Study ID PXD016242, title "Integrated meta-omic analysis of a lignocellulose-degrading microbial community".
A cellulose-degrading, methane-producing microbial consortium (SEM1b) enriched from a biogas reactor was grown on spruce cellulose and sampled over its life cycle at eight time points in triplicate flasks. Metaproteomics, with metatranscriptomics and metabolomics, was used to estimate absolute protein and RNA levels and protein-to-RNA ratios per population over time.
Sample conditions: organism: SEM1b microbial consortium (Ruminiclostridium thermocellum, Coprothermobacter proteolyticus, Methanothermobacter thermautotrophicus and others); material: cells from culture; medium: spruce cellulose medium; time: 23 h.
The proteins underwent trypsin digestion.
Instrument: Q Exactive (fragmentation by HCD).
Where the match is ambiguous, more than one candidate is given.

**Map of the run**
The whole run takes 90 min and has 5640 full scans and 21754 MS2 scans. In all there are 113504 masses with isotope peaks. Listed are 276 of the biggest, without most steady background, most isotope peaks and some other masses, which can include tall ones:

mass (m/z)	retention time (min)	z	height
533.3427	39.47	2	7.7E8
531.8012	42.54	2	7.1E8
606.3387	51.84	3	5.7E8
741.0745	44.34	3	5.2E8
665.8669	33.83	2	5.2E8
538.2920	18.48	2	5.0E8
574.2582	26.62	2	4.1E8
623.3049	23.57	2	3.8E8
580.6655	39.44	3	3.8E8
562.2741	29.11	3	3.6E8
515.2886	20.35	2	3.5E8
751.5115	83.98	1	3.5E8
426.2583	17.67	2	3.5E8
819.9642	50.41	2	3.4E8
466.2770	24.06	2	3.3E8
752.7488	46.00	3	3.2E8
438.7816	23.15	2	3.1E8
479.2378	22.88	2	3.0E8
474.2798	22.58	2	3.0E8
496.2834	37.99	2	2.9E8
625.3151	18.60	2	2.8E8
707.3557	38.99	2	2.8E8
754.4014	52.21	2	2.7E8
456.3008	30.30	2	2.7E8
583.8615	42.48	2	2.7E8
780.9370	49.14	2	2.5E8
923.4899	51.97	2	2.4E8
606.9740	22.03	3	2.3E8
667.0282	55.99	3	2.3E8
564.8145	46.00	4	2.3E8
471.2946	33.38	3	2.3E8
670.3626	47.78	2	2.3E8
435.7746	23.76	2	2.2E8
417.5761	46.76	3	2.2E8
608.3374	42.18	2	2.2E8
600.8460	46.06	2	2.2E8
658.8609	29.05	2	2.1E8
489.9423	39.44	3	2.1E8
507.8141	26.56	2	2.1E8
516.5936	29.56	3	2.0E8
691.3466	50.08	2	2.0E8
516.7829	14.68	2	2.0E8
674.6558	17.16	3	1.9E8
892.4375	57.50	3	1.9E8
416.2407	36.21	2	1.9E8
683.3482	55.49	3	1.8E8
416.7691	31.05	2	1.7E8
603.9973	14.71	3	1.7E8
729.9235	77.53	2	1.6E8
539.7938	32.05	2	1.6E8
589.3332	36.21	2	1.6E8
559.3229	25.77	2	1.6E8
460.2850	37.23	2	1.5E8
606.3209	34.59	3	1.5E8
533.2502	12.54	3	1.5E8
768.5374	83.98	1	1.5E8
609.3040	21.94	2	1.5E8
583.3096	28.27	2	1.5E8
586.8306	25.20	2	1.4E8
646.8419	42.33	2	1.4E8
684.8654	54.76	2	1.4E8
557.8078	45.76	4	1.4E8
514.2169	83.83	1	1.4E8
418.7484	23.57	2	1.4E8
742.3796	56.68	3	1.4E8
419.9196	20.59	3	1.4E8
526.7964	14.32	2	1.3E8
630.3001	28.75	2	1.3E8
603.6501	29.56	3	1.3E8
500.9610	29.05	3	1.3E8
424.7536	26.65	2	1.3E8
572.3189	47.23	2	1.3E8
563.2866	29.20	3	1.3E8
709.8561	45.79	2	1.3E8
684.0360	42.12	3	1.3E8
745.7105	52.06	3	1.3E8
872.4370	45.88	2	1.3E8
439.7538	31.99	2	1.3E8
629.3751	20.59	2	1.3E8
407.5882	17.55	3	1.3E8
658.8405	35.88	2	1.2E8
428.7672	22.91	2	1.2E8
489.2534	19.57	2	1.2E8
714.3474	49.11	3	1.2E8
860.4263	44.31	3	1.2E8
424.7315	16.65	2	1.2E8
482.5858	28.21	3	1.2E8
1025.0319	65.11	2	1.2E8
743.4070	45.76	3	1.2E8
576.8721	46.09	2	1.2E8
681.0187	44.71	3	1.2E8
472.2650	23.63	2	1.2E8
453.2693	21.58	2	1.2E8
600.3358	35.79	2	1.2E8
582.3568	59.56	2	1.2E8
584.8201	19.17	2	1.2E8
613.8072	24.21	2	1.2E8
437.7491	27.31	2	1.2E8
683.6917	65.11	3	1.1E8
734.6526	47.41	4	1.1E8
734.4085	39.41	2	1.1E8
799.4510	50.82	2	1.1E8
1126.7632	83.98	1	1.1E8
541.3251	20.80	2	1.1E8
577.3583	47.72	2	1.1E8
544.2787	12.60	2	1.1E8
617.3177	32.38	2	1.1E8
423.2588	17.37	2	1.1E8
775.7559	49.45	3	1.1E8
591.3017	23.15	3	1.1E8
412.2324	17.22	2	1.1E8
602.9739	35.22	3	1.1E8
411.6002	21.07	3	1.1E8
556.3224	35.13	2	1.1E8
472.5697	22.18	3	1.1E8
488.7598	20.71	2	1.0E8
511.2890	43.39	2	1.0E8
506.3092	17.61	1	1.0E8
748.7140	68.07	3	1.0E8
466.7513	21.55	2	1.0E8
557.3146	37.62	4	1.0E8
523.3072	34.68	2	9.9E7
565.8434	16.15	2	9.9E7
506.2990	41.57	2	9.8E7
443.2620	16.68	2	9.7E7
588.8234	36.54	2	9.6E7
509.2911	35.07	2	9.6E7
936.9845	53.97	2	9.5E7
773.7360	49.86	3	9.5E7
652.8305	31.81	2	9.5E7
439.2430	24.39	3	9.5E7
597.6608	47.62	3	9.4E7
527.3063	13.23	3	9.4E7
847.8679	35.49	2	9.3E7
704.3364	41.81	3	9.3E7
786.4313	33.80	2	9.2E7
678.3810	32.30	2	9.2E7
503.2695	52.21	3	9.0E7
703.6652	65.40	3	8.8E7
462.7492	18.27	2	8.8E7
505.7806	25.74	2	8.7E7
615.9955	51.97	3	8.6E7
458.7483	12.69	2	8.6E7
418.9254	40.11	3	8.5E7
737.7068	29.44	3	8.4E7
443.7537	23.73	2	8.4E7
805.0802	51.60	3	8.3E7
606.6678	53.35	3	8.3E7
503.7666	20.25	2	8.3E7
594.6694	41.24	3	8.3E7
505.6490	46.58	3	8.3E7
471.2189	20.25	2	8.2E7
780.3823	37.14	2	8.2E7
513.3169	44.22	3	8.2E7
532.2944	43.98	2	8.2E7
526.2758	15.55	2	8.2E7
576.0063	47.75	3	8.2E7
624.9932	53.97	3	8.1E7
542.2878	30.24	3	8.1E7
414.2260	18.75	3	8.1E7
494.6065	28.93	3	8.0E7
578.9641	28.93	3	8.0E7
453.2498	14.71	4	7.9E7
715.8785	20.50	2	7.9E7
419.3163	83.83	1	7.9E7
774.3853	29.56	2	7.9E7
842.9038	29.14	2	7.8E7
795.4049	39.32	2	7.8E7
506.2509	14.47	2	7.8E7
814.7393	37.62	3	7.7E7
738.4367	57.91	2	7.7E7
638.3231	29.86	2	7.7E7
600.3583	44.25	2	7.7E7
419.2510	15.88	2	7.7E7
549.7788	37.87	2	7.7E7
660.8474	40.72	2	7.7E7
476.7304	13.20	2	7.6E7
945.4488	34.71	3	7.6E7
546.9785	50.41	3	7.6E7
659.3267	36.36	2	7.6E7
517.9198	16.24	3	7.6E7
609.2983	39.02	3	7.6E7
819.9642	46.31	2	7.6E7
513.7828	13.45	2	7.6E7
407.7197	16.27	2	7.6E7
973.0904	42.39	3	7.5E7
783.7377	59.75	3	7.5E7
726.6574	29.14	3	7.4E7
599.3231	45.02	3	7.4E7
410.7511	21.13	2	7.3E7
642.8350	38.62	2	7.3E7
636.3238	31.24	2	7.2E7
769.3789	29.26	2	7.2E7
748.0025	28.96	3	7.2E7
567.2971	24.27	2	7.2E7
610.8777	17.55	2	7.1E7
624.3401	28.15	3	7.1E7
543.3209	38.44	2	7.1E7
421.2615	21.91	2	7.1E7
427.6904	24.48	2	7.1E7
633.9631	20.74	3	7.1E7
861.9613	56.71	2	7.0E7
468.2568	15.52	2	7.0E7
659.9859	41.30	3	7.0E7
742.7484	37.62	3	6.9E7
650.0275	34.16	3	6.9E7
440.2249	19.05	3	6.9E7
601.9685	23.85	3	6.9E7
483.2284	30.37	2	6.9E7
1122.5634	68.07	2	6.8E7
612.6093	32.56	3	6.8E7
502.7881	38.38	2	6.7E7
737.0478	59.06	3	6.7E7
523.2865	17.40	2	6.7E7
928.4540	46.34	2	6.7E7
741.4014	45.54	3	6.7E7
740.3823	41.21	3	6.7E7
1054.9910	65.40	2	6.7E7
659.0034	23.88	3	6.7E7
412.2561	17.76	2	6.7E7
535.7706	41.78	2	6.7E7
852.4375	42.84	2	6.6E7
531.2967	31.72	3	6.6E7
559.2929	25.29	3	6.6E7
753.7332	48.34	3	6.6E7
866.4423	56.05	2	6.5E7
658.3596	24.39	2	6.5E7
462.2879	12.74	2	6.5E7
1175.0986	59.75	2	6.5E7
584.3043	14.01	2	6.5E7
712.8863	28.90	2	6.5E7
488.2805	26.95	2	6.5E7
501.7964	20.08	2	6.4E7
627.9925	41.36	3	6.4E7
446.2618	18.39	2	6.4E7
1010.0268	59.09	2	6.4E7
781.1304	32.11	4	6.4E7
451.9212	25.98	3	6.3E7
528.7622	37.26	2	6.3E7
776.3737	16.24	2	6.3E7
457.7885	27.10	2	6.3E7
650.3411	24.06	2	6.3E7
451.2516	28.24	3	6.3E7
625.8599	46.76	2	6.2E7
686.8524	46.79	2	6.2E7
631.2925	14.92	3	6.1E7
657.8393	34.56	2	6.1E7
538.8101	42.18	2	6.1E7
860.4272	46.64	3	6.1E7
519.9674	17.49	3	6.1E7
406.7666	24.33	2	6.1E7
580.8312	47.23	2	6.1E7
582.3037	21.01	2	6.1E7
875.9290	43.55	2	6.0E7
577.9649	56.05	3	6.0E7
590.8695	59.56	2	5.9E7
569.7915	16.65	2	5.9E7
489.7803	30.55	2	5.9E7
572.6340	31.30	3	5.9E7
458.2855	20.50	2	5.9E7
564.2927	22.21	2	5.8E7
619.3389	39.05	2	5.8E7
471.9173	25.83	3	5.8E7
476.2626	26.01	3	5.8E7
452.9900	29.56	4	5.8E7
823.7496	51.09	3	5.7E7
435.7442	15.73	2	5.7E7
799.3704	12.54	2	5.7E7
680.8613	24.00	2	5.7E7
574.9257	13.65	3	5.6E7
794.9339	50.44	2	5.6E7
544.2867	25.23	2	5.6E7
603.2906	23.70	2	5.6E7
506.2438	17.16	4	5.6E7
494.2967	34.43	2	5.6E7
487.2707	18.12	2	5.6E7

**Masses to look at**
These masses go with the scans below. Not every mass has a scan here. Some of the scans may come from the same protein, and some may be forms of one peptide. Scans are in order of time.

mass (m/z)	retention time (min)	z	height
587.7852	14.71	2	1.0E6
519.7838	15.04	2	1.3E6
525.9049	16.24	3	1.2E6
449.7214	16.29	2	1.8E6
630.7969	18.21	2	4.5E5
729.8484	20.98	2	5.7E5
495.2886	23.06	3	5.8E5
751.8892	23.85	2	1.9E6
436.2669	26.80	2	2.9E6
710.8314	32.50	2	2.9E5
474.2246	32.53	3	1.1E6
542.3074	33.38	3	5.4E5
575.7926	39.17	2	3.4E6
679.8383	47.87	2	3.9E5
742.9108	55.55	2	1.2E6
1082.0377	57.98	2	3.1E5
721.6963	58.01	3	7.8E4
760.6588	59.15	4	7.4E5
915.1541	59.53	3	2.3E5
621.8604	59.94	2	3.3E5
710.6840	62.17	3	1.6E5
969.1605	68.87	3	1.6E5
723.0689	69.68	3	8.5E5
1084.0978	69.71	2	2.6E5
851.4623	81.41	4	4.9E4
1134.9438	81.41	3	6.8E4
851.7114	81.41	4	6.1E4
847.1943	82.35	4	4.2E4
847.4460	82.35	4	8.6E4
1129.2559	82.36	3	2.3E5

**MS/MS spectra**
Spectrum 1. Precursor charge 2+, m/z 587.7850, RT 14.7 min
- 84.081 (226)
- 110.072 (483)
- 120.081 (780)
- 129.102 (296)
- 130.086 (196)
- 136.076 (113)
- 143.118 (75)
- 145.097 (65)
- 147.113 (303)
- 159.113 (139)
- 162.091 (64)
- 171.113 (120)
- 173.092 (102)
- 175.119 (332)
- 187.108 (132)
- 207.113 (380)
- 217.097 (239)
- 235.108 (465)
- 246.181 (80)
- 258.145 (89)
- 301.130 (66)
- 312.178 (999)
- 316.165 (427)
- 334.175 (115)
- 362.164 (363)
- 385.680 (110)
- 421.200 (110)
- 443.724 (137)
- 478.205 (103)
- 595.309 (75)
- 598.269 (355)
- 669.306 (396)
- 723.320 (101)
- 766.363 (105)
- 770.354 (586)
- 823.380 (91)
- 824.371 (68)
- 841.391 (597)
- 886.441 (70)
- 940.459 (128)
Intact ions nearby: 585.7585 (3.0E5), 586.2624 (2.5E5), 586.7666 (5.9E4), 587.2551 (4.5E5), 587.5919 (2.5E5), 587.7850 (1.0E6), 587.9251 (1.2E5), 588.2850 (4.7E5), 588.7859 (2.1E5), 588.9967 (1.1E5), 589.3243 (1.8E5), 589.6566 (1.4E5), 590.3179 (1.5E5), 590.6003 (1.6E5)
Proposed peptide: FSVATAGNDHR
How sure: secure
Protein: Glutamine synthetase type III-like protein (Cthe_1539, A3DFN7, Acetivibrio thermocellus)
Annotated peaks: {"175.12": "y1", "312.18": "y2", "598.27": "y5", "669.31": "y6", "770.35": "y7", "385.68": "y7++", "841.39": "y8", "421.20": "y8++", "940.46": "y9", "235.11": "b2", "334.18": "b3", "823.38": "y8-H2O", "824.37": "y8-NH3", "217.10": "b2-H2O", "316.17": "b3-H2O", "207.11": "a2", "143.12": "VA-CO internal", "145.10": "AT-CO internal", "159.11": "SV-CO internal", "171.11": "VA internal", "173.09": "AT internal", "187.11": "SV internal", "258.15": "SVA internal", "110.07": "immonium H", "120.08": "immonium F"}

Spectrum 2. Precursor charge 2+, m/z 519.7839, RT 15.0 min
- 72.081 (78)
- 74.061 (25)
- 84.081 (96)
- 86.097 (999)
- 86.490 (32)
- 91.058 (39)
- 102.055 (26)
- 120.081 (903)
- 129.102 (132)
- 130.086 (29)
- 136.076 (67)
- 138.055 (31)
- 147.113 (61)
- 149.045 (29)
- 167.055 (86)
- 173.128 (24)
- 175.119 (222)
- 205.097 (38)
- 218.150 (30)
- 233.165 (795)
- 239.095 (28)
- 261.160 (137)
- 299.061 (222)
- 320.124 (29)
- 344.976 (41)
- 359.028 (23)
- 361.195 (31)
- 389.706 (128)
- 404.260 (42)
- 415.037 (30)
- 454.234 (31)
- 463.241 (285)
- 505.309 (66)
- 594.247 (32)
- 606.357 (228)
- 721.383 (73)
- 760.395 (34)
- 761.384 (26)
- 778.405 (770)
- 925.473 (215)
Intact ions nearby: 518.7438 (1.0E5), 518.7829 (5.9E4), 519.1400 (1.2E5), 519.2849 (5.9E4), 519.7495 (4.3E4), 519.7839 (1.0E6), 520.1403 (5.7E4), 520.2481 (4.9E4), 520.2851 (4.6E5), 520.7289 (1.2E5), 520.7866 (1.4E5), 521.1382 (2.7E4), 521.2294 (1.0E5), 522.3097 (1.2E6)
Proposed peptide: LFGDTTTKR
How sure: secure
Protein: Glutamine synthetase type III-like protein (Cthe_1539, A3DFN7, Acetivibrio thermocellus)
Annotated peaks: {"175.12": "y1", "404.26": "y3", "505.31": "y4", "606.36": "y5", "721.38": "y6", "361.20": "y6++", "778.41": "y7", "389.71": "y7++", "925.47": "y8", "463.24": "y8++", "261.16": "b2", "760.40": "y7-H2O", "761.38": "y7-NH3", "454.23": "y8-H2O++", "233.17": "a2", "205.10": "FG internal", "320.12": "FGD internal", "74.06": "immonium T", "84.08": "immonium K-NH3", "86.10": "immonium L/I", "120.08": "immonium F"}

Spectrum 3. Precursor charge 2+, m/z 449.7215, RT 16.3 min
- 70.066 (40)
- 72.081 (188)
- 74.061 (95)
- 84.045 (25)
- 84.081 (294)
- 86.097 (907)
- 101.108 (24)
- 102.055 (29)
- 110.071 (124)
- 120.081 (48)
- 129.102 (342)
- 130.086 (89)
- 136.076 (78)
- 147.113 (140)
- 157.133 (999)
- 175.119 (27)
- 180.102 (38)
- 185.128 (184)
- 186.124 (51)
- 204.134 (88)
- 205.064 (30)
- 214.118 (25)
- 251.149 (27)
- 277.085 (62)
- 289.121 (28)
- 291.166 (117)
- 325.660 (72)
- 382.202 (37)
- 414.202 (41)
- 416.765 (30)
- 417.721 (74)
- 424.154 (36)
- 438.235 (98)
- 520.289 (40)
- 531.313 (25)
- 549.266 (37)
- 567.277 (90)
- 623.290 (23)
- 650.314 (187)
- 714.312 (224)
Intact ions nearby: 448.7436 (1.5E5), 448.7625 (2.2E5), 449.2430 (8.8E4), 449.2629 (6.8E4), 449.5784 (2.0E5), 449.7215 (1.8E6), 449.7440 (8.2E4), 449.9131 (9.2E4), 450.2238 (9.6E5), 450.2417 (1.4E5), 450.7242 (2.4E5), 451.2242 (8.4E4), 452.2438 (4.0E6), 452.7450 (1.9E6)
Proposed peptide: AIM[Oxidation]EFSGK
How sure: secure
Protein: Glutamine synthetase type III-like protein (Cthe_1539, A3DFN7, Acetivibrio thermocellus)
Annotated peaks: {"147.11": "y1", "204.13": "y2", "291.17": "y3", "438.24": "y4", "567.28": "y5", "714.31": "y6", "414.20": "y7++", "185.13": "b2", "129.10": "y1-H2O", "130.09": "y1-NH3", "186.12": "y2-H2O", "549.27": "y5-H2O", "650.31": "y6-CH4SO", "382.20": "y7-CH4SO++", "157.13": "a2", "417.72": "precursor-CH4SO++", "277.09": "M[Oxidation]E internal", "424.15": "M[Oxidation]EF internal", "84.05": "immonium E-H2O", "84.08": "immonium K-NH3", "86.10": "immonium L/I", "101.11": "immonium K", "102.06": "immonium E", "120.08": "immonium F"}

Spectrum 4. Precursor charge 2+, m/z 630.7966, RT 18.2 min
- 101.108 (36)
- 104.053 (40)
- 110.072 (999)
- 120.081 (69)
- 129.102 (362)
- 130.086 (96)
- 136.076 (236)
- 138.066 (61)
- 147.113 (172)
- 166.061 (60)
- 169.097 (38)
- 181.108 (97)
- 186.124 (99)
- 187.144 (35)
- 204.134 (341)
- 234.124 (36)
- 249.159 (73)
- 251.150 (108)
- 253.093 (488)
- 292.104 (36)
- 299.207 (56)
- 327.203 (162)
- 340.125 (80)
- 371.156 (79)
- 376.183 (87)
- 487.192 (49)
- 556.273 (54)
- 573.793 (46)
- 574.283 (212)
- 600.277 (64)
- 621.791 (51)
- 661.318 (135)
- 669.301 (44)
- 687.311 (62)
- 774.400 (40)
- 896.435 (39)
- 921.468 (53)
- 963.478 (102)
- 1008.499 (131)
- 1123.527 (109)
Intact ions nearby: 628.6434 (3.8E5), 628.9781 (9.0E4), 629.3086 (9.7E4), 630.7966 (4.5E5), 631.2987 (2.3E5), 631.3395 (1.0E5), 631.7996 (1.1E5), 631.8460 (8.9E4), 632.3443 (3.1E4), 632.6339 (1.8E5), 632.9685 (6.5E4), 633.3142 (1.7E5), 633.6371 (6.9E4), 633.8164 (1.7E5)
Proposed peptide: HDSFLSPTGDGK
How sure: secure
Protein: Glutamine synthetase type III-like protein (Cthe_1539, A3DFN7, Acetivibrio thermocellus)
Annotated peaks: {"147.11": "y1", "204.13": "y2", "376.18": "y4", "574.28": "y6", "661.32": "y7", "774.40": "y8", "921.47": "y9", "1008.50": "y10", "1123.53": "y11", "253.09": "b2", "340.13": "b3", "487.19": "b4", "600.28": "b5", "687.31": "b6", "129.10": "y1-H2O", "130.09": "y1-NH3", "186.12": "y2-H2O", "556.27": "y6-H2O", "669.30": "b6-H2O", "621.79": "precursor-H2O++", "371.16": "PTGD internal", "101.11": "immonium K", "110.07": "immonium H", "120.08": "immonium F"}

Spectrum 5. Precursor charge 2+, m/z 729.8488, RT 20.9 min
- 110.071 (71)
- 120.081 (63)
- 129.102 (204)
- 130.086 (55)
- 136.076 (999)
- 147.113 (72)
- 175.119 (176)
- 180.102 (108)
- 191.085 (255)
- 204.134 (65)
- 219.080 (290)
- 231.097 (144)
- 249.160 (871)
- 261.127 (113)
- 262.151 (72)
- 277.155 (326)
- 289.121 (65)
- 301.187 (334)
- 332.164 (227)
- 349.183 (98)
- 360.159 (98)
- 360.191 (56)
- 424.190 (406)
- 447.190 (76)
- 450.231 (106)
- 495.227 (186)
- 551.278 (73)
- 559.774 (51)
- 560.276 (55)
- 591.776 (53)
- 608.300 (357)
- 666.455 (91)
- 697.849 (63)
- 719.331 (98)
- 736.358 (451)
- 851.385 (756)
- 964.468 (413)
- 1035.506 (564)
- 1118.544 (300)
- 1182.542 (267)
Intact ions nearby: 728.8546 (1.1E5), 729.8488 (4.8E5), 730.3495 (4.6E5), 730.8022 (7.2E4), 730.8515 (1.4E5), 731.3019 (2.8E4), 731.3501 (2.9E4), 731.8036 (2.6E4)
Proposed peptide: YIM[Oxidation]ALDQGTTSSR
How sure: secure
Protein: Glycerol kinase (glpK, F4LVR2, Tepidanaerobacter acetatoxydans)
Annotated peaks: {"175.12": "y1", "262.15": "y2", "349.18": "y3", "450.23": "y4", "551.28": "y5", "736.36": "y7", "964.47": "y9", "1035.51": "y10", "1182.54": "y11", "591.78": "y11++", "277.16": "b2", "424.19": "b3", "495.23": "b4", "719.33": "y7-NH3", "1118.54": "y11-CH4SO", "559.77": "y11-CH4SO++", "360.19": "b3-CH4SO", "249.16": "a2", "697.85": "precursor-CH4SO++", "191.09": "M[Oxidation]A-CO internal", "219.08": "M[Oxidation]A internal", "261.13": "IM[Oxidation] internal", "332.16": "IM[Oxidation]A internal", "447.19": "M[Oxidation]ALD internal", "136.08": "immonium Y", "560.28": "y11-CH4SO++ M+1"}

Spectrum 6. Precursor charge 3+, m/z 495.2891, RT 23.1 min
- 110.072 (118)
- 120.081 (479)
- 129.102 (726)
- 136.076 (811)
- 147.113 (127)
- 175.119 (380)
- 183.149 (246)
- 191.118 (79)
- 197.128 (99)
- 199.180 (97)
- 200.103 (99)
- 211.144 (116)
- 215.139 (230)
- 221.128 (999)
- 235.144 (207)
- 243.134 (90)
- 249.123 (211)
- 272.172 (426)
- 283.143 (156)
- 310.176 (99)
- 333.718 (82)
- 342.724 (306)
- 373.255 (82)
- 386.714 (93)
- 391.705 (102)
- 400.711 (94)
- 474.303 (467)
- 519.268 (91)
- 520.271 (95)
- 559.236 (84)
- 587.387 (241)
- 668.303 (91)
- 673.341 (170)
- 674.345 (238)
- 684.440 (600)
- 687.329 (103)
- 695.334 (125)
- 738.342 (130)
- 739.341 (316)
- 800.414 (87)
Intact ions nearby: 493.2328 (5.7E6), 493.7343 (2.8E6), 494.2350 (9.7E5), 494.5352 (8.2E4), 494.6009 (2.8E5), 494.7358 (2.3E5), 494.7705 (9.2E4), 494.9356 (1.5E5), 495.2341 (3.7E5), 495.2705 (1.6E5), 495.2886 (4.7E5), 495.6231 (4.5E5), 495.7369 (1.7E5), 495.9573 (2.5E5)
Proposed peptide: DGKEEKLPLTVVR
How sure: secure
Protein: Oligoendopeptidase F (COPRO5265_0395, B5Y7L4, Coprothermobacter proteolyticus)
Annotated peaks: {"175.12": "y1", "373.26": "y3", "474.30": "y4", "587.39": "y5", "684.44": "y6", "342.72": "y6++", "559.24": "b5", "687.33": "b6", "800.41": "b7", "400.71": "b7++", "333.72": "y6-H2O++", "283.14": "b3-H2O", "391.71": "b7-H2O++"}

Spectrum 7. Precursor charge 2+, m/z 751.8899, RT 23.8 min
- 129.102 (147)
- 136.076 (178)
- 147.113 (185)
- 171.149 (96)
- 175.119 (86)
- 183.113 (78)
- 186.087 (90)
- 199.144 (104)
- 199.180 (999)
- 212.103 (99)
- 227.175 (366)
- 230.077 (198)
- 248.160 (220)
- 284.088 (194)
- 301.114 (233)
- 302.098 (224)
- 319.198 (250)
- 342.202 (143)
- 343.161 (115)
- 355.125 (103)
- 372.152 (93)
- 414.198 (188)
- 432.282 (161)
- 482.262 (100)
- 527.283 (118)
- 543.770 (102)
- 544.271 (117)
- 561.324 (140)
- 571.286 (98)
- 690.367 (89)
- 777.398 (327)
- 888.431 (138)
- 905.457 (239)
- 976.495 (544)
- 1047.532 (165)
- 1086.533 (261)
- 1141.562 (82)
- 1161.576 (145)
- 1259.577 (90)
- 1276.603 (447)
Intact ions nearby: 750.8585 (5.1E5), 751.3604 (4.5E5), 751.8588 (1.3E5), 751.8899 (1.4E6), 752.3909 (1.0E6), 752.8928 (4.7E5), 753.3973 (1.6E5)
Proposed peptide: no confident match

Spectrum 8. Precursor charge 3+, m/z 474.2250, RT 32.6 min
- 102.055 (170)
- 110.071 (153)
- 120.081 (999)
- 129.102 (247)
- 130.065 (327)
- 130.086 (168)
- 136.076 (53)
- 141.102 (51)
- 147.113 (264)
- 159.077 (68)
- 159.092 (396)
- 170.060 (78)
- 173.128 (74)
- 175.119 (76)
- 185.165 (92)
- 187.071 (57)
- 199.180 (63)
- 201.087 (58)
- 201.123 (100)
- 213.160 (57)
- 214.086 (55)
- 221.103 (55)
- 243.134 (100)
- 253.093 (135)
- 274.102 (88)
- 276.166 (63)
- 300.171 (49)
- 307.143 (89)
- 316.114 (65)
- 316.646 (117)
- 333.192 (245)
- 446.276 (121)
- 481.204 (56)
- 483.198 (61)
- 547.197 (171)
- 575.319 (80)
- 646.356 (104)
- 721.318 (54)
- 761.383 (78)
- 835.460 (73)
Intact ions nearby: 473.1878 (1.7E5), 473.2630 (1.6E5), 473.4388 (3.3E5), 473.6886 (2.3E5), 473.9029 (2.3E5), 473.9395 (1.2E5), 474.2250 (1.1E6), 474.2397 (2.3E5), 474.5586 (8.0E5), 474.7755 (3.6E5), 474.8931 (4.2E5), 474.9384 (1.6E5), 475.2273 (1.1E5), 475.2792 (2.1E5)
Proposed peptide: FM[Oxidation]HDLDAELWK
How sure: secure
Protein: Glutamine synthetase type III-like protein (Cthe_1539, A3DFN7, Acetivibrio thermocellus)
Annotated peaks: {"147.11": "y1", "333.19": "y2", "446.28": "y3", "575.32": "y4", "646.36": "y5", "761.38": "y6", "547.20": "b4", "274.10": "b4++", "129.10": "y1-H2O", "130.09": "y1-NH3", "483.20": "b4-CH4SO", "159.08": "DA-CO internal", "187.07": "DA internal", "201.09": "AE internal", "243.13": "EL internal", "253.09": "HD internal", "300.17": "LW internal", "316.11": "DAE internal", "481.20": "HDLD internal", "102.06": "immonium E", "110.07": "immonium H", "120.08": "immonium F", "159.09": "immonium W"}

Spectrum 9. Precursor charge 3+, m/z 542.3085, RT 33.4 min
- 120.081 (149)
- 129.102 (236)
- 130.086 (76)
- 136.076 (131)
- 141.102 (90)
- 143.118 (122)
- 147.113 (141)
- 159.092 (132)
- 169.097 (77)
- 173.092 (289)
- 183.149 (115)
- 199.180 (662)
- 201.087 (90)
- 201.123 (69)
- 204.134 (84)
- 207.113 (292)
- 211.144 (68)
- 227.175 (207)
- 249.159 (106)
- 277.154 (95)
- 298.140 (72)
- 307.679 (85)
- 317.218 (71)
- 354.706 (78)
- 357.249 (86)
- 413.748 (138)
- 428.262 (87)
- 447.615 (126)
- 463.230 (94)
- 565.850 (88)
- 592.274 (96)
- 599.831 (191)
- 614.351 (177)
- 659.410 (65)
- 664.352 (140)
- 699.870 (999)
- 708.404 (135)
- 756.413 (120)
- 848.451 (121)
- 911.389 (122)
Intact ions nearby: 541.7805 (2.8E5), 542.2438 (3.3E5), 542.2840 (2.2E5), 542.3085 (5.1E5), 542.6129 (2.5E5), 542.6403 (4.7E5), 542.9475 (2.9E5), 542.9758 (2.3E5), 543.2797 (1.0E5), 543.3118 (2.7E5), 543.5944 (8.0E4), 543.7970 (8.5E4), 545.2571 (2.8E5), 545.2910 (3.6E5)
Proposed peptide: LIAEISGDRLEVGPR
How sure: probable
Protein: Homoserine dehydrogenase (DNK57_01845, A0A842YNM7, Methanothermobacter thermautotrophicus)
Annotated peaks: {"428.26": "y4", "413.75": "y7++", "599.83": "y11++", "664.35": "y12++", "699.87": "y13++", "756.41": "y14++", "227.18": "b2", "199.18": "a2", "173.09": "AE-CO internal", "201.09": "AE internal", "201.12": "IS internal"}

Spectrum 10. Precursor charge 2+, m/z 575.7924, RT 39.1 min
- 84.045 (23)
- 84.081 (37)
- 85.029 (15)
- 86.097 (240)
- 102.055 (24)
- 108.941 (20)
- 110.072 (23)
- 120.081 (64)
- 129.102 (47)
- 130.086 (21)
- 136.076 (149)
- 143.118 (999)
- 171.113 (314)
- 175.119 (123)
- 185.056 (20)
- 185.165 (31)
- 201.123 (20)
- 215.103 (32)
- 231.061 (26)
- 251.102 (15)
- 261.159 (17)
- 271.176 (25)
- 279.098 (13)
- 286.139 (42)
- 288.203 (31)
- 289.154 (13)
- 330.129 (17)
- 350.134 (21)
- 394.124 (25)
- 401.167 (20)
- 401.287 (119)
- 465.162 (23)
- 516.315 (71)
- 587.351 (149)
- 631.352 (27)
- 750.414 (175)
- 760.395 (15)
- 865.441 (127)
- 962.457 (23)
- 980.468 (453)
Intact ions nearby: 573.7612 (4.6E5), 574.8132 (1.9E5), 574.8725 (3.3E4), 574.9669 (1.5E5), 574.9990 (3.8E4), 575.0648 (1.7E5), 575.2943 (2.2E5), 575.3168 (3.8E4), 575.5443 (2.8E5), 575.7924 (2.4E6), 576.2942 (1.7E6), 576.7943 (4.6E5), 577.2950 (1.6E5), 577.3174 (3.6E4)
Proposed peptide: AVDDYADLLR
How sure: secure
Protein: Glutamine synthetase type III-like protein (Cthe_1539, A3DFN7, Acetivibrio thermocellus)
Annotated peaks: {"175.12": "y1", "288.20": "y2", "401.29": "y3", "516.32": "y4", "587.35": "y5", "750.41": "y6", "865.44": "y7", "980.47": "y8", "171.11": "b2", "286.14": "b3", "401.17": "b4", "271.18": "y2-NH3", "962.46": "y8-H2O", "143.12": "a2", "215.10": "VD internal", "231.06": "DD internal", "251.10": "DY-CO internal", "279.10": "DY internal", "330.13": "VDD internal", "350.13": "DYA internal", "394.12": "DDY internal", "465.16": "DDYA internal", "86.10": "immonium L/I", "136.08": "immonium Y"}

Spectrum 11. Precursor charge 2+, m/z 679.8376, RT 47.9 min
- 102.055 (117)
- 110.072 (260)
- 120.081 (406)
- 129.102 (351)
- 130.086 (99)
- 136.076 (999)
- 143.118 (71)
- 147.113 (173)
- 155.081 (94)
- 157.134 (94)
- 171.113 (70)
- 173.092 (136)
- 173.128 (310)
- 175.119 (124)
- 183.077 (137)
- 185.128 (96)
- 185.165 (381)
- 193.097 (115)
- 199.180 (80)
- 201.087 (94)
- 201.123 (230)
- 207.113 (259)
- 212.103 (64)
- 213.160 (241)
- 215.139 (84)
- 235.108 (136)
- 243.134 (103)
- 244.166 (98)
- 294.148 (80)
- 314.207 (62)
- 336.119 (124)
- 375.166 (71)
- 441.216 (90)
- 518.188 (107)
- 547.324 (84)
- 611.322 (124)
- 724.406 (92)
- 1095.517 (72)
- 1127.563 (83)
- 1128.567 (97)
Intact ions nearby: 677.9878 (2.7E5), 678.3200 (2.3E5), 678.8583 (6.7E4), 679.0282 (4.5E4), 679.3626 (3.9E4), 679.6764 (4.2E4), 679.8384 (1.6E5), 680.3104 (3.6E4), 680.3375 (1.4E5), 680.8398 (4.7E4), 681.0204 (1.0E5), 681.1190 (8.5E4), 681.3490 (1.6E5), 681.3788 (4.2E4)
Proposed peptide: EAGYDVIGLFM[Oxidation]K
How sure: secure
Protein: tRNA-specific 2-thiouridylase MnmA (mnmA, A0A1H2ZG96, Tepidimicrobium xylanilyticum)
Annotated peaks: {"147.11": "y1", "294.15": "y2", "441.22": "y3", "611.32": "y5", "724.41": "y6", "201.09": "b2", "129.10": "y1-H2O", "130.09": "y1-NH3", "547.32": "y5-CH4SO", "183.08": "b2-H2O", "518.19": "b5-H2O", "102.06": "a1", "173.09": "a2", "143.12": "IG-CO internal", "171.11": "IG internal", "185.17": "VI-CO internal", "213.16": "VI internal", "336.12": "GYD internal", "120.08": "immonium F", "136.08": "immonium Y"}

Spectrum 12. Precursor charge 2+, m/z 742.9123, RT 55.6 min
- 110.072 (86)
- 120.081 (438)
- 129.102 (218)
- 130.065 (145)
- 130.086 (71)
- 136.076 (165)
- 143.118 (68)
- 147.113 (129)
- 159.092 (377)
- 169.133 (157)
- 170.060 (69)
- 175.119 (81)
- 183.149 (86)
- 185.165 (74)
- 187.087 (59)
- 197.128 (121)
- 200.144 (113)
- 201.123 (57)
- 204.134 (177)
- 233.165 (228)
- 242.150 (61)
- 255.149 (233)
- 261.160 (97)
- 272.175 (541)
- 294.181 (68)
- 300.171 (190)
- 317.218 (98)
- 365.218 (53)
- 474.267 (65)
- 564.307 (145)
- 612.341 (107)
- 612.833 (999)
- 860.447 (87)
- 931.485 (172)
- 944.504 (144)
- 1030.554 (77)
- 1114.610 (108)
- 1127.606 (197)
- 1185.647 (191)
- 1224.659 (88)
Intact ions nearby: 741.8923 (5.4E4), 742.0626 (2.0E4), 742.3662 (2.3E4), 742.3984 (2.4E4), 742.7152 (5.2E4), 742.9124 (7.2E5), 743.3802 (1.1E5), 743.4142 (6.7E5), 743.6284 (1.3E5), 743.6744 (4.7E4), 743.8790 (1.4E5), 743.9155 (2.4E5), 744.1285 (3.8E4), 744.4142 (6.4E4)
Proposed peptide: WLAGLGNLDEVIGK
How sure: probable
Protein: Oligoendopeptidase F (COPRO5265_0395, B5Y7L4, Coprothermobacter proteolyticus)
Annotated peaks: {"147.11": "y1", "204.13": "y2", "317.22": "y3", "944.50": "y9", "1114.61": "y11", "1185.65": "y12", "300.17": "b2", "129.10": "y1-H2O", "130.09": "y1-NH3", "272.18": "a2", "242.15": "LAG internal", "159.09": "immonium W"}

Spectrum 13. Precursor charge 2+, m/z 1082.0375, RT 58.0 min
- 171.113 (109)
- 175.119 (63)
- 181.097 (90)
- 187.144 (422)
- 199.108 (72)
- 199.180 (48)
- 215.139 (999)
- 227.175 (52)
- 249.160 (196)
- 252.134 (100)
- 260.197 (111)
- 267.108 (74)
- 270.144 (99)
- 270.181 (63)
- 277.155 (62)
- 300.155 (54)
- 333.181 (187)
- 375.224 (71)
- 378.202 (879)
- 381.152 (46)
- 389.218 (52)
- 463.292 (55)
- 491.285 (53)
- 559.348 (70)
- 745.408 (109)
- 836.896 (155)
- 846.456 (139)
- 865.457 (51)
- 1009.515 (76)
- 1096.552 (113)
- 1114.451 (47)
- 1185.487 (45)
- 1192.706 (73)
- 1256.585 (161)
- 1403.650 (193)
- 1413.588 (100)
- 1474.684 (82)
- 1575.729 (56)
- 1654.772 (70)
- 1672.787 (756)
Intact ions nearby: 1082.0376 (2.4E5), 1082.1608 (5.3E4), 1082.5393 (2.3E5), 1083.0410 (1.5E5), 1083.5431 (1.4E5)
Proposed peptide: TLYIPTAFC[Carbamidomethyl]SYTGEALDLK
How sure: secure
Protein: Glutamine synthetase type III-like protein (Cthe_1539, A3DFN7, Acetivibrio thermocellus)
Annotated peaks: {"260.20": "y2", "375.22": "y3", "559.35": "y5", "745.41": "y7", "846.46": "y8", "1009.52": "y9", "1096.55": "y10", "1256.59": "y11", "1403.65": "y12", "1474.68": "y13", "1575.73": "y14", "1672.79": "y15", "836.90": "y15++", "215.14": "b2", "378.20": "b3", "491.29": "b4", "1654.77": "y15-H2O", "187.14": "a2", "463.29": "a4", "171.11": "PT-CO internal", "181.10": "PT-H2O internal", "199.11": "PT internal", "249.16": "LY-CO internal", "252.13": "PTA-H2O internal", "270.14": "PTA internal", "277.16": "LY internal", "300.16": "ALD internal"}

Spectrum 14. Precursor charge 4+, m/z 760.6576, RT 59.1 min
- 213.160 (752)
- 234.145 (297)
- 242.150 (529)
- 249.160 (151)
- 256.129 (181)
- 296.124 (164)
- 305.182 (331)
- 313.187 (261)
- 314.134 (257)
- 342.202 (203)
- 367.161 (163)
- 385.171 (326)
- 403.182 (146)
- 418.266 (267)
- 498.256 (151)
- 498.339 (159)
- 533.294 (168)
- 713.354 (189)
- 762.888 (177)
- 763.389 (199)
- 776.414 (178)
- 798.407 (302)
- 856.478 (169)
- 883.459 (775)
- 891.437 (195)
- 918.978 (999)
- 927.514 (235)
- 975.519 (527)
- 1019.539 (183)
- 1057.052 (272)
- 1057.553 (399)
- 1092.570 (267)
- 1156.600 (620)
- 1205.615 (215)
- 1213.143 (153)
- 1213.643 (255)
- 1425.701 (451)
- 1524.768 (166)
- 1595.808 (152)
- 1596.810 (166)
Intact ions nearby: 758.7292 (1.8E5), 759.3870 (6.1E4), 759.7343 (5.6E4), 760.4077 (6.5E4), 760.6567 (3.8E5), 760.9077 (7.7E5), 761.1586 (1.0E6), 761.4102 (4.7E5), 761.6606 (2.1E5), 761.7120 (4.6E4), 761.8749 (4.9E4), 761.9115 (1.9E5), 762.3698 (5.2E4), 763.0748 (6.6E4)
Proposed peptide: VIETTALGAAYLAGLAVGYWKDKN[Deamidated]DISAK
How sure: probable
Protein: Glycerol kinase (glpK, F4LVR2, Tepidanaerobacter acetatoxydans)
Annotated peaks: {"305.18": "y3", "418.27": "y4", "533.29": "y5", "776.41": "y7", "891.44": "y8", "1019.54": "y9", "1205.62": "y10", "1425.70": "y12", "713.35": "y12++", "1524.77": "y13", "762.89": "y13++", "1595.81": "y14", "798.41": "y14++", "883.46": "y16++", "918.98": "y17++", "975.52": "y18++", "1057.05": "y19++", "1092.57": "y20++", "1156.60": "y22++", "1213.14": "y23++", "213.16": "b2", "342.20": "b3", "856.48": "b9", "927.51": "b10", "242.15": "ALG internal", "313.19": "ALGA internal", "403.18": "ETTA internal", "763.39": "y13++ M+1", "1057.55": "y19++ M+1", "1213.64": "y23++ M+1", "1596.81": "y14 M+1"}

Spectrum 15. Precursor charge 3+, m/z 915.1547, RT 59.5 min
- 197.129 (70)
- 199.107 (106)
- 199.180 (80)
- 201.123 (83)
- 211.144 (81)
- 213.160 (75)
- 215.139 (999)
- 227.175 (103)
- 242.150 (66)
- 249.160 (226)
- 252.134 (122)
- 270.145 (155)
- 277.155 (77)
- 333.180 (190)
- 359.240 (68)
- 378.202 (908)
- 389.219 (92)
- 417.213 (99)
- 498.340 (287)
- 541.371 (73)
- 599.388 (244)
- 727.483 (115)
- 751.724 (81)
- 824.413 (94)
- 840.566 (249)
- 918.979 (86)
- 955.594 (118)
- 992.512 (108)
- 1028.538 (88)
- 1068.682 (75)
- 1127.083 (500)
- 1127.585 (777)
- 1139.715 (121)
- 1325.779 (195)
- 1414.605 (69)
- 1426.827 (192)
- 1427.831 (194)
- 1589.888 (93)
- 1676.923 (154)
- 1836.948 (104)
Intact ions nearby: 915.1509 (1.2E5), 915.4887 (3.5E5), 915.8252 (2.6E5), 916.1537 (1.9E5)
Against scan 13, the neutral mass is about 580.38 Da heavier. The peaks in common include that scan's b2 and b3. Shifted by that mass: that scan's y2 to 840.57 (y7 here), y3 to 955.59 (y8 here), y5 to 1139.72 (y10 here), y7 to 1325.78 (y12 here), y8 to 1426.83 (y13 here).
Proposed peptide: TLYIPTAFC[Carbamidomethyl]SYTGEALDLKTPLLR
How sure: secure
Protein: Glutamine synthetase type III-like protein (Cthe_1539, A3DFN7, Acetivibrio thermocellus)
Annotated peaks: {"498.34": "y4", "599.39": "y5", "727.48": "y6", "840.57": "y7", "955.59": "y8", "1068.68": "y9", "1139.72": "y10", "1325.78": "y12", "1426.83": "y13", "1589.89": "y14", "1676.92": "y15", "1836.95": "y16", "918.98": "y16++", "992.51": "y17++", "1127.08": "y20++", "215.14": "b2", "378.20": "b3", "197.13": "b2-H2O", "199.11": "PT internal", "199.18": "LL-CO internal", "211.14": "IP internal", "227.18": "LL internal", "249.16": "LY-CO internal", "252.13": "PTA-H2O internal", "270.15": "PTA internal", "277.16": "LY internal", "417.21": "PTAF internal", "1127.59": "y20++ M+1", "1427.83": "y13 M+1"}

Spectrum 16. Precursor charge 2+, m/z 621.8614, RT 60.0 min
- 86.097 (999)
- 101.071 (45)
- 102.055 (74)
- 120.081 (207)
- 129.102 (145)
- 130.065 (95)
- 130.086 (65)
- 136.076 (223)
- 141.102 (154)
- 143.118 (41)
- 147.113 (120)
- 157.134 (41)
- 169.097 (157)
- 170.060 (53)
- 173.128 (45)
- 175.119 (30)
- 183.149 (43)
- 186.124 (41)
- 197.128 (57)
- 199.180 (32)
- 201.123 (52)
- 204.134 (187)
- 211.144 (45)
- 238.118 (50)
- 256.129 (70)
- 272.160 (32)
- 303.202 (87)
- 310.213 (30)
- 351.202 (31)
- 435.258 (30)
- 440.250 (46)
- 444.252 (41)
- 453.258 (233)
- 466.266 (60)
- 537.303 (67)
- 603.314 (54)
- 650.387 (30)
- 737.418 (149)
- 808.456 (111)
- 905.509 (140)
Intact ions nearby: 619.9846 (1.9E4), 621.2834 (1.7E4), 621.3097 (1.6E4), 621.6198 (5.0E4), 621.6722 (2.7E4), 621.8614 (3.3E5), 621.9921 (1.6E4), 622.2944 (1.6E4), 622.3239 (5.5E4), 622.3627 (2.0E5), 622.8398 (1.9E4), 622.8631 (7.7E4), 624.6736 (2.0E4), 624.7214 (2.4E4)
Proposed peptide: [Gln->pyro-Glu]-QILPASLAYVGK
How sure: secure
Protein: Glutamine synthetase type III-like protein (Cthe_1539, A3DFN7, Acetivibrio thermocellus)
Annotated peaks: {"147.11": "y1", "204.13": "y2", "303.20": "y3", "466.27": "y4", "537.30": "y5", "650.39": "y6", "737.42": "y7", "808.46": "y8", "905.51": "y9", "453.26": "y9++", "435.26": "b4", "129.10": "y1-H2O", "130.09": "y1-NH3", "186.12": "y2-H2O", "444.25": "y9-H2O++", "197.13": "a2", "310.21": "a3", "141.10": "PA-CO internal", "169.10": "PA internal", "173.13": "SL-CO internal", "183.15": "LP-CO internal", "201.12": "SL internal", "211.14": "LP internal", "238.12": "PAS-H2O internal", "256.13": "PAS internal", "272.16": "ASL internal", "440.25": "PASLA internal", "603.31": "PASLAY internal", "86.10": "immonium L/I", "101.07": "immonium Q", "136.08": "immonium Y"}

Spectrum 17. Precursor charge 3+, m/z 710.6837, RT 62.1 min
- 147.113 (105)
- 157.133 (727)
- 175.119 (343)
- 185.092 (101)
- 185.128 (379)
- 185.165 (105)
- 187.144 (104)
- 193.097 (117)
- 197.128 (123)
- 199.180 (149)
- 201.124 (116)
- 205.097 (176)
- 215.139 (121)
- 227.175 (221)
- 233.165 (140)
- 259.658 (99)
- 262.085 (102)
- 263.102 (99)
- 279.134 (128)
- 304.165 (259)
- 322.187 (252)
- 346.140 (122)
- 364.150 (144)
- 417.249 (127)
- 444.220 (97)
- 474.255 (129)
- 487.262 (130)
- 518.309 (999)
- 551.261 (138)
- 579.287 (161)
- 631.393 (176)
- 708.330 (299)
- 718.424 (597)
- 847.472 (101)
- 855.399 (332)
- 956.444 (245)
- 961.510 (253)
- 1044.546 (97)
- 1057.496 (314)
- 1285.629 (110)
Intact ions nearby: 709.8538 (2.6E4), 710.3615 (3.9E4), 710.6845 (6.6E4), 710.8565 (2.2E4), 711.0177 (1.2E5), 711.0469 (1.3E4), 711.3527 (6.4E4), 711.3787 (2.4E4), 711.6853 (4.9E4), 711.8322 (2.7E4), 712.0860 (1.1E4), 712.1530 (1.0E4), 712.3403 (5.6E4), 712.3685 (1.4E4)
Proposed peptide: AIFDTLM[Oxidation]DVM[Oxidation]NESLPVFR
How sure: probable
Protein: Oligoendopeptidase F (COPRO5265_0395, B5Y7L4, Coprothermobacter proteolyticus)
Annotated peaks: {"175.12": "y1", "322.19": "y2", "518.31": "y4", "259.66": "y4++", "631.39": "y5", "718.42": "y6", "847.47": "y7", "961.51": "y8", "185.13": "b2", "1044.55": "y9-CH4SO", "157.13": "a2", "187.14": "TL-CO internal", "197.13": "PV internal", "201.12": "SL internal", "215.14": "TL internal", "262.09": "M[Oxidation]N internal", "263.10": "FD internal", "346.14": "FDT-H2O internal", "364.15": "FDT internal"}

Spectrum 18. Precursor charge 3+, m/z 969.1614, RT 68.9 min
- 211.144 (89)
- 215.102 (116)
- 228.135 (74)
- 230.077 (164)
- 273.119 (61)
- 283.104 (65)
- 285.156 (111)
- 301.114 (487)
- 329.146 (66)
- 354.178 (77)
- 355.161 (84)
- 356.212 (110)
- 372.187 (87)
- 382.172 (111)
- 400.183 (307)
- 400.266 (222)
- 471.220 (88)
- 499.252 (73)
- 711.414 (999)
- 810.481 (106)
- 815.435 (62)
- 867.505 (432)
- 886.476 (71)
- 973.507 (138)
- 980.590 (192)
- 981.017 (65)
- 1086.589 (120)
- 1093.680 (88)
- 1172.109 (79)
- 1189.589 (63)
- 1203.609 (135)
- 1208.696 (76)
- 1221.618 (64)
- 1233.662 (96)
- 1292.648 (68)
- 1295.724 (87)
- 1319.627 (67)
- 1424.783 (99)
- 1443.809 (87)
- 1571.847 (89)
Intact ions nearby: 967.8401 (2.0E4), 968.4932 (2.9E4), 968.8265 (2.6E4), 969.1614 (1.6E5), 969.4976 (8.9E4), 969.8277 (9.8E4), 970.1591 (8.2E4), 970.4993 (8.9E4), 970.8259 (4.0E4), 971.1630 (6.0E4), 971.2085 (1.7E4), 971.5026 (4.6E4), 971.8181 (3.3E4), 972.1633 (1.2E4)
Proposed peptide: VDGGAVANNFLM[Oxidation]QFQ[Deamidated]SDILGVPVDRPK via the M+1 peak
How sure: probable
Protein: Glycerol kinase (glpK, F4LVR2, Tepidanaerobacter acetatoxydans)
Annotated peaks: {"400.27": "y3", "711.41": "y6", "356.21": "y6++", "810.48": "y7", "867.51": "y8", "980.59": "y9", "1093.68": "y10", "1208.70": "y11", "1295.72": "y12", "1424.78": "y13", "1571.85": "y14", "1203.61": "y21++", "215.10": "b2", "329.15": "b4", "400.18": "b5", "499.25": "b6", "382.17": "b5-H2O", "372.19": "a5", "228.14": "GAV internal", "230.08": "DGG internal", "285.16": "VAN internal", "301.11": "DGGA internal"}

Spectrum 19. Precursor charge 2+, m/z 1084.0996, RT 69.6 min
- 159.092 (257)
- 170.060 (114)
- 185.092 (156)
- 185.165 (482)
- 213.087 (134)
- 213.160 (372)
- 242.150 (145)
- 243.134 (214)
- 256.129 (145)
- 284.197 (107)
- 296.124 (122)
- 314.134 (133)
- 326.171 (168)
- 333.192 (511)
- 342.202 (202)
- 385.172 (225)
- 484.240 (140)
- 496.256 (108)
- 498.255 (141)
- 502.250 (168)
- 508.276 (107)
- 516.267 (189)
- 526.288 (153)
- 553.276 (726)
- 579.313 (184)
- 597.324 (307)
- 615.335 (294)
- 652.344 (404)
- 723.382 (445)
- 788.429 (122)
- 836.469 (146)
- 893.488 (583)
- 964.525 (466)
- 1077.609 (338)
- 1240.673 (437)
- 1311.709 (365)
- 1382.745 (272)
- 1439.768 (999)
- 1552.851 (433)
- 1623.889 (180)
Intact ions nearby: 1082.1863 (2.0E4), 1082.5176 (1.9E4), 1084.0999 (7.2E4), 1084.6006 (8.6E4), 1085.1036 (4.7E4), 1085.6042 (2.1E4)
Compared with scan 14, the neutral mass is about 872.42 Da lighter. Shared peaks include scan 14's b2 and b3. Shifted by that mass: that scan's y10 to 333.19 (y2 here), y12 to 553.28 (y4 here), y13 to 652.34 (y5 here), y14 to 723.38 (y6 here).
Proposed peptide: VIETTALGAAYLAGLAVGYWK
How sure: secure
Protein: Glycerol kinase (glpK, F4LVR2, Tepidanaerobacter acetatoxydans)
Annotated peaks: {"333.19": "y2", "496.26": "y3", "553.28": "y4", "652.34": "y5", "723.38": "y6", "836.47": "y7", "893.49": "y8", "964.53": "y9", "1077.61": "y10", "1240.67": "y11", "1311.71": "y12", "1382.75": "y13", "1439.77": "y14", "1552.85": "y15", "1623.89": "y16", "213.16": "b2", "342.20": "b3", "615.34": "b6", "526.29": "b5-H2O", "597.32": "b6-H2O", "185.17": "a2", "242.15": "ALG internal", "243.13": "IE internal", "284.20": "LAV internal", "159.09": "immonium W"}

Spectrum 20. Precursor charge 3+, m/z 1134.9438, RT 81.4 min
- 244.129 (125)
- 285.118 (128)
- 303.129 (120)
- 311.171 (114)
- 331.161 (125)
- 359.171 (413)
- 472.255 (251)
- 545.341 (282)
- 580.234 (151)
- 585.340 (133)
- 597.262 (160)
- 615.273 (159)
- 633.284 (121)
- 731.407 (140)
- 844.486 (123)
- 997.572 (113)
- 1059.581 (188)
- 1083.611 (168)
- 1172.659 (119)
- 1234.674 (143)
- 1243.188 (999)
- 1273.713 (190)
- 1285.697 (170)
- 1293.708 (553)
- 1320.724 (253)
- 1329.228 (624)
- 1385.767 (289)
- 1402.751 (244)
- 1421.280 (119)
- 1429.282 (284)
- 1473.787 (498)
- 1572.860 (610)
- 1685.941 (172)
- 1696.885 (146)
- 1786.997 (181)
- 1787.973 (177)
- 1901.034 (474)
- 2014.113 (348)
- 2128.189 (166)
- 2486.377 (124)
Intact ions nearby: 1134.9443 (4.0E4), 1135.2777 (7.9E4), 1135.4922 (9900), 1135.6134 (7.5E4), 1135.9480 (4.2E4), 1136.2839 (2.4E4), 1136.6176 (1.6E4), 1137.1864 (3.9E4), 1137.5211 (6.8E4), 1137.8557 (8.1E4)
Proposed peptide: SVGSSQSIATPNFIINTIVAETLSQIADRLEK
How sure: secure
Protein: Glutamine synthetase type III-like protein (Cthe_1539, A3DFN7, Acetivibrio thermocellus)
Annotated peaks: {"545.34": "y4", "731.41": "y6", "844.49": "y7", "1059.58": "y9", "1172.66": "y10", "1273.71": "y11", "1402.75": "y12", "1473.79": "y13", "1572.86": "y14", "1685.94": "y15", "1787.00": "y16", "1901.03": "y17", "2014.11": "y18", "1243.19": "y22++", "1293.71": "y23++", "1329.23": "y24++", "1385.77": "y25++", "1429.28": "y26++", "244.13": "b3", "331.16": "b4", "633.28": "b7", "1234.67": "y22-NH3++", "1320.72": "y24-NH3++", "615.27": "b7-H2O", "285.12": "SSQ-H2O internal", "303.13": "SSQ internal", "359.17": "PNF internal", "472.26": "PNFI internal", "585.34": "PNFII internal"}

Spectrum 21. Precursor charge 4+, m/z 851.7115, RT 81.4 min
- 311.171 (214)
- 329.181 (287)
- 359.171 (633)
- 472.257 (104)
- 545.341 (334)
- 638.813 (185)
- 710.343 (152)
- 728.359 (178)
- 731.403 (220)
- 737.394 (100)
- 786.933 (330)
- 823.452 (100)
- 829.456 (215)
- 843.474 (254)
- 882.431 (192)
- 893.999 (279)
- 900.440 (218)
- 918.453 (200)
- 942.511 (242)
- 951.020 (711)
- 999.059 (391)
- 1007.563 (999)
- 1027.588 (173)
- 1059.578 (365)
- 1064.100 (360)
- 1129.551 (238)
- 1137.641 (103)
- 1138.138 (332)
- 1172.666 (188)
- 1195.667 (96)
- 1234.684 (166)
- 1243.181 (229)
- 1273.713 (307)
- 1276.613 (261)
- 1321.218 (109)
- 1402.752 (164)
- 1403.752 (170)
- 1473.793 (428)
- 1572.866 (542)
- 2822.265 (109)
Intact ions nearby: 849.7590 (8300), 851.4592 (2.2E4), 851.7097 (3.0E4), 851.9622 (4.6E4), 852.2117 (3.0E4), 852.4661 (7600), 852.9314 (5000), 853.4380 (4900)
Proposed peptide: SVGSSQSIATPNFIINTIVAETLSQIADRLEK via the M+1 peak
How sure: probable
Protein: Glutamine synthetase type III-like protein (Cthe_1539, A3DFN7, Acetivibrio thermocellus)
Annotated peaks: {"545.34": "y4", "731.40": "y6", "1059.58": "y9", "1172.67": "y10", "1273.71": "y11", "1402.75": "y12", "1473.79": "y13", "737.39": "y13++", "1572.87": "y14", "786.93": "y14++", "843.47": "y15++", "894.00": "y16++", "951.02": "y17++", "1007.56": "y18++", "1064.10": "y19++", "1137.64": "y20++", "1243.18": "y22++", "918.45": "b10", "1129.55": "b12", "1276.61": "b13", "942.51": "y17-NH3++", "999.06": "y18-NH3++", "1234.68": "y22-NH3++", "728.36": "b8-H2O", "900.44": "b10-H2O", "311.17": "QSI-H2O internal", "329.18": "QSI internal", "359.17": "PNF internal", "472.26": "PNFI internal", "1138.14": "y20++ M+1", "1403.75": "y12 M+1"}

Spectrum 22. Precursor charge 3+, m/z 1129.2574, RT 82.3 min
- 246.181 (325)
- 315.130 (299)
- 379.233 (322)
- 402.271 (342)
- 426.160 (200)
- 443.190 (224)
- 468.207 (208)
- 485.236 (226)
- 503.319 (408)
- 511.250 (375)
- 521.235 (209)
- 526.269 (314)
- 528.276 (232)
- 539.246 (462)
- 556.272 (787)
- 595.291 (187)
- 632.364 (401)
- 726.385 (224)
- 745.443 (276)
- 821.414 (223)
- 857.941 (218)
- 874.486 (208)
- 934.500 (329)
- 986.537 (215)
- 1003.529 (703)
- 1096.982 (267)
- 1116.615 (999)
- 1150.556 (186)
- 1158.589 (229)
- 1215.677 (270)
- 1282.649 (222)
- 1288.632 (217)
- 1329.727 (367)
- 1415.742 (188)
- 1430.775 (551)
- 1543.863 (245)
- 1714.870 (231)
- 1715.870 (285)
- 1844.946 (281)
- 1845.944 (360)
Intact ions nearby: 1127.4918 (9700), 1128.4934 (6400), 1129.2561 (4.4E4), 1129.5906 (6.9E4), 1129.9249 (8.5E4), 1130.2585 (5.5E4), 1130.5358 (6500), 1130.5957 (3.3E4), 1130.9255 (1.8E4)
Proposed peptide: LGANEAPPAIM[Oxidation]SIFLGDELTNVIEEIETGVVK
How sure: secure
Protein: Glutamine synthetase type III-like protein (Cthe_1539, A3DFN7, Acetivibrio thermocellus)
Annotated peaks: {"246.18": "y2", "402.27": "y4", "503.32": "y5", "632.36": "y6", "745.44": "y7", "874.49": "y8", "1003.53": "y9", "1116.62": "y10", "1215.68": "y11", "1329.73": "y12", "1430.78": "y13", "1543.86": "y14", "1844.95": "y17", "1415.74": "y26++", "485.24": "b5", "556.27": "b6", "821.41": "b9", "934.50": "b10", "468.21": "b5-NH3", "539.25": "b6-NH3", "1150.56": "b12-H2O", "528.28": "a6", "315.13": "ANE internal", "379.23": "PPAI internal", "526.27": "PPAIM[Oxidation] internal", "1845.94": "y17 M+1"}

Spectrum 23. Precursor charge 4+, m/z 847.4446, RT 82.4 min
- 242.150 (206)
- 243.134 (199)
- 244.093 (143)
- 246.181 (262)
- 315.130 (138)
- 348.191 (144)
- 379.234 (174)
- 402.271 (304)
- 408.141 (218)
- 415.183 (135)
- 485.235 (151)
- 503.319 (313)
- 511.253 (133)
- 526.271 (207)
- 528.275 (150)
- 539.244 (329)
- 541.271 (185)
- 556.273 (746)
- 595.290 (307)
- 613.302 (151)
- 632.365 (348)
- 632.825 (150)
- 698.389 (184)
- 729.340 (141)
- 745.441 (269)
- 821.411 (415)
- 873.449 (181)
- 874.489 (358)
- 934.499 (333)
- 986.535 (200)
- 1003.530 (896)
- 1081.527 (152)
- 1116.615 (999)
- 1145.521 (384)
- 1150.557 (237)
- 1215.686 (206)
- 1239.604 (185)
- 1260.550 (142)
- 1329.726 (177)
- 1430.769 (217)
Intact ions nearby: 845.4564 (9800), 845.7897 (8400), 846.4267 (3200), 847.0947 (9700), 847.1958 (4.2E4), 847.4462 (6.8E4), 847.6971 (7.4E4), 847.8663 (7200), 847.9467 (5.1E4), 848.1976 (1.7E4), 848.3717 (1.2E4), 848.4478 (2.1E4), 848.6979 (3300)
Proposed peptide: LGANEAPPAIM[Oxidation]SIFLGDELTNVIEEIETGVVK via the M+1 peak
How sure: secure
Protein: Glutamine synthetase type III-like protein (Cthe_1539, A3DFN7, Acetivibrio thermocellus)
Annotated peaks: {"246.18": "y2", "402.27": "y4", "503.32": "y5", "632.37": "y6", "745.44": "y7", "874.49": "y8", "1003.53": "y9", "1116.62": "y10", "1215.69": "y11", "1329.73": "y12", "1430.77": "y13", "242.15": "b3", "485.24": "b5", "556.27": "b6", "821.41": "b9", "934.50": "b10", "1081.53": "b11", "539.24": "b6-NH3", "1150.56": "b12-H2O", "528.28": "a6", "243.13": "EL internal", "244.09": "NE internal", "315.13": "ANE internal", "348.19": "SIF internal", "379.23": "PPAI internal", "415.18": "LGDE internal", "526.27": "PPAIM[Oxidation] internal", "613.30": "PPAIM[Oxidation]S internal"}

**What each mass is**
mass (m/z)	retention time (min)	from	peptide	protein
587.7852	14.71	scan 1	FSVATAGNDHR	Glutamine synthetase type III-like protein (A3DFN7)
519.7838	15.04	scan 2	LFGDTTTKR	Glutamine synthetase type III-like protein (A3DFN7)
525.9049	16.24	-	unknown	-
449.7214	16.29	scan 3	AIM[Oxidation]EFSGK	Glutamine synthetase type III-like protein (A3DFN7)
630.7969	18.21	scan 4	HDSFLSPTGDGK	Glutamine synthetase type III-like protein (A3DFN7)
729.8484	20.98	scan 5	YIM[Oxidation]ALDQGTTSSR	glpK
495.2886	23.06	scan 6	DGKEEKLPLTVVR	Oligoendopeptidase F (B5Y7L4)
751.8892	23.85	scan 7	unknown	-
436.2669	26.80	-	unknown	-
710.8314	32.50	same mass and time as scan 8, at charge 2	FM[Oxidation]HDLDAELWK	Glutamine synthetase type III-like protein (A3DFN7)
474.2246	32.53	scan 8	FM[Oxidation]HDLDAELWK	Glutamine synthetase type III-like protein (A3DFN7)
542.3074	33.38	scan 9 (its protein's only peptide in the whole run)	LIAEISGDRLEVGPR	Homoserine dehydrogenase (A0A842YNM7) (rests on one peptide)
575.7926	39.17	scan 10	AVDDYADLLR	Glutamine synthetase type III-like protein (A3DFN7)
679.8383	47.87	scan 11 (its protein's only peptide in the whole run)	EAGYDVIGLFM[Oxidation]K	mnmA (rests on one peptide)
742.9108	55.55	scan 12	WLAGLGNLDEVIGK	Oligoendopeptidase F (B5Y7L4)
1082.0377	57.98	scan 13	TLYIPTAFC[Carbamidomethyl]SYTGEALDLK	Glutamine synthetase type III-like protein (A3DFN7)
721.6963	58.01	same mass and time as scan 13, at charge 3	TLYIPTAFC[Carbamidomethyl]SYTGEALDLK	Glutamine synthetase type III-like protein (A3DFN7)
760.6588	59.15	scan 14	VIETTALGAAYLAGLAVGYWKDKN[Deamidated]DISAK	glpK
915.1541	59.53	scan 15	TLYIPTAFC[Carbamidomethyl]SYTGEALDLKTPLLR	Glutamine synthetase type III-like protein (A3DFN7)
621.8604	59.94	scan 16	[Gln->pyro-Glu]-QILPASLAYVGK	Glutamine synthetase type III-like protein (A3DFN7)
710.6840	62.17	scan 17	AIFDTLM[Oxidation]DVM[Oxidation]NESLPVFR	Oligoendopeptidase F (B5Y7L4)
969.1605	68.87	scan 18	VDGGAVANNFLM[Oxidation]QFQ[Deamidated]SDILGVPVDRPK via the M+1 peak	glpK
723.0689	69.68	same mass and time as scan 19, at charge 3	VIETTALGAAYLAGLAVGYWK	glpK
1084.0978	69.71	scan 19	VIETTALGAAYLAGLAVGYWK	glpK
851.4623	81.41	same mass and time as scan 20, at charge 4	SVGSSQSIATPNFIINTIVAETLSQIADRLEK	Glutamine synthetase type III-like protein (A3DFN7)
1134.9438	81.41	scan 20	SVGSSQSIATPNFIINTIVAETLSQIADRLEK	Glutamine synthetase type III-like protein (A3DFN7)
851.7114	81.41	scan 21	SVGSSQSIATPNFIINTIVAETLSQIADRLEK via the M+1 peak	Glutamine synthetase type III-like protein (A3DFN7)
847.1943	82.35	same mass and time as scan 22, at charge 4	LGANEAPPAIM[Oxidation]SIFLGDELTNVIEEIETGVVK	Glutamine synthetase type III-like protein (A3DFN7)
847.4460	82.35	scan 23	LGANEAPPAIM[Oxidation]SIFLGDELTNVIEEIETGVVK via the M+1 peak	Glutamine synthetase type III-like protein (A3DFN7)
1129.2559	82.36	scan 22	LGANEAPPAIM[Oxidation]SIFLGDELTNVIEEIETGVVK	Glutamine synthetase type III-like protein (A3DFN7)

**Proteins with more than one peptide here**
- Scans 1, 2, 3, 4, 8, 10, 13, 15, 16, 20, 21, 22 and 23: 11 peptides of Glutamine synthetase type III-like protein (Cthe_1539, A3DFN7, Acetivibrio thermocellus). These scans cover residues 84-103, 144-167, 182-190, 248-258, 361-413, 455-486 and 590-601 of its 701 residues.
- Scans 5, 14, 18 and 19: 4 peptides of Glycerol kinase (glpK, F4LVR2, Tepidanaerobacter acetatoxydans). These scans cover residues 4-16 and 406-461 of its 497 residues.
- Scans 6, 12 and 17: 3 peptides of Oligoendopeptidase F (COPRO5265_0395, B5Y7L4, Coprothermobacter proteolyticus). These scans cover residues 108-121, 180-192 and 257-274 of its 590 residues.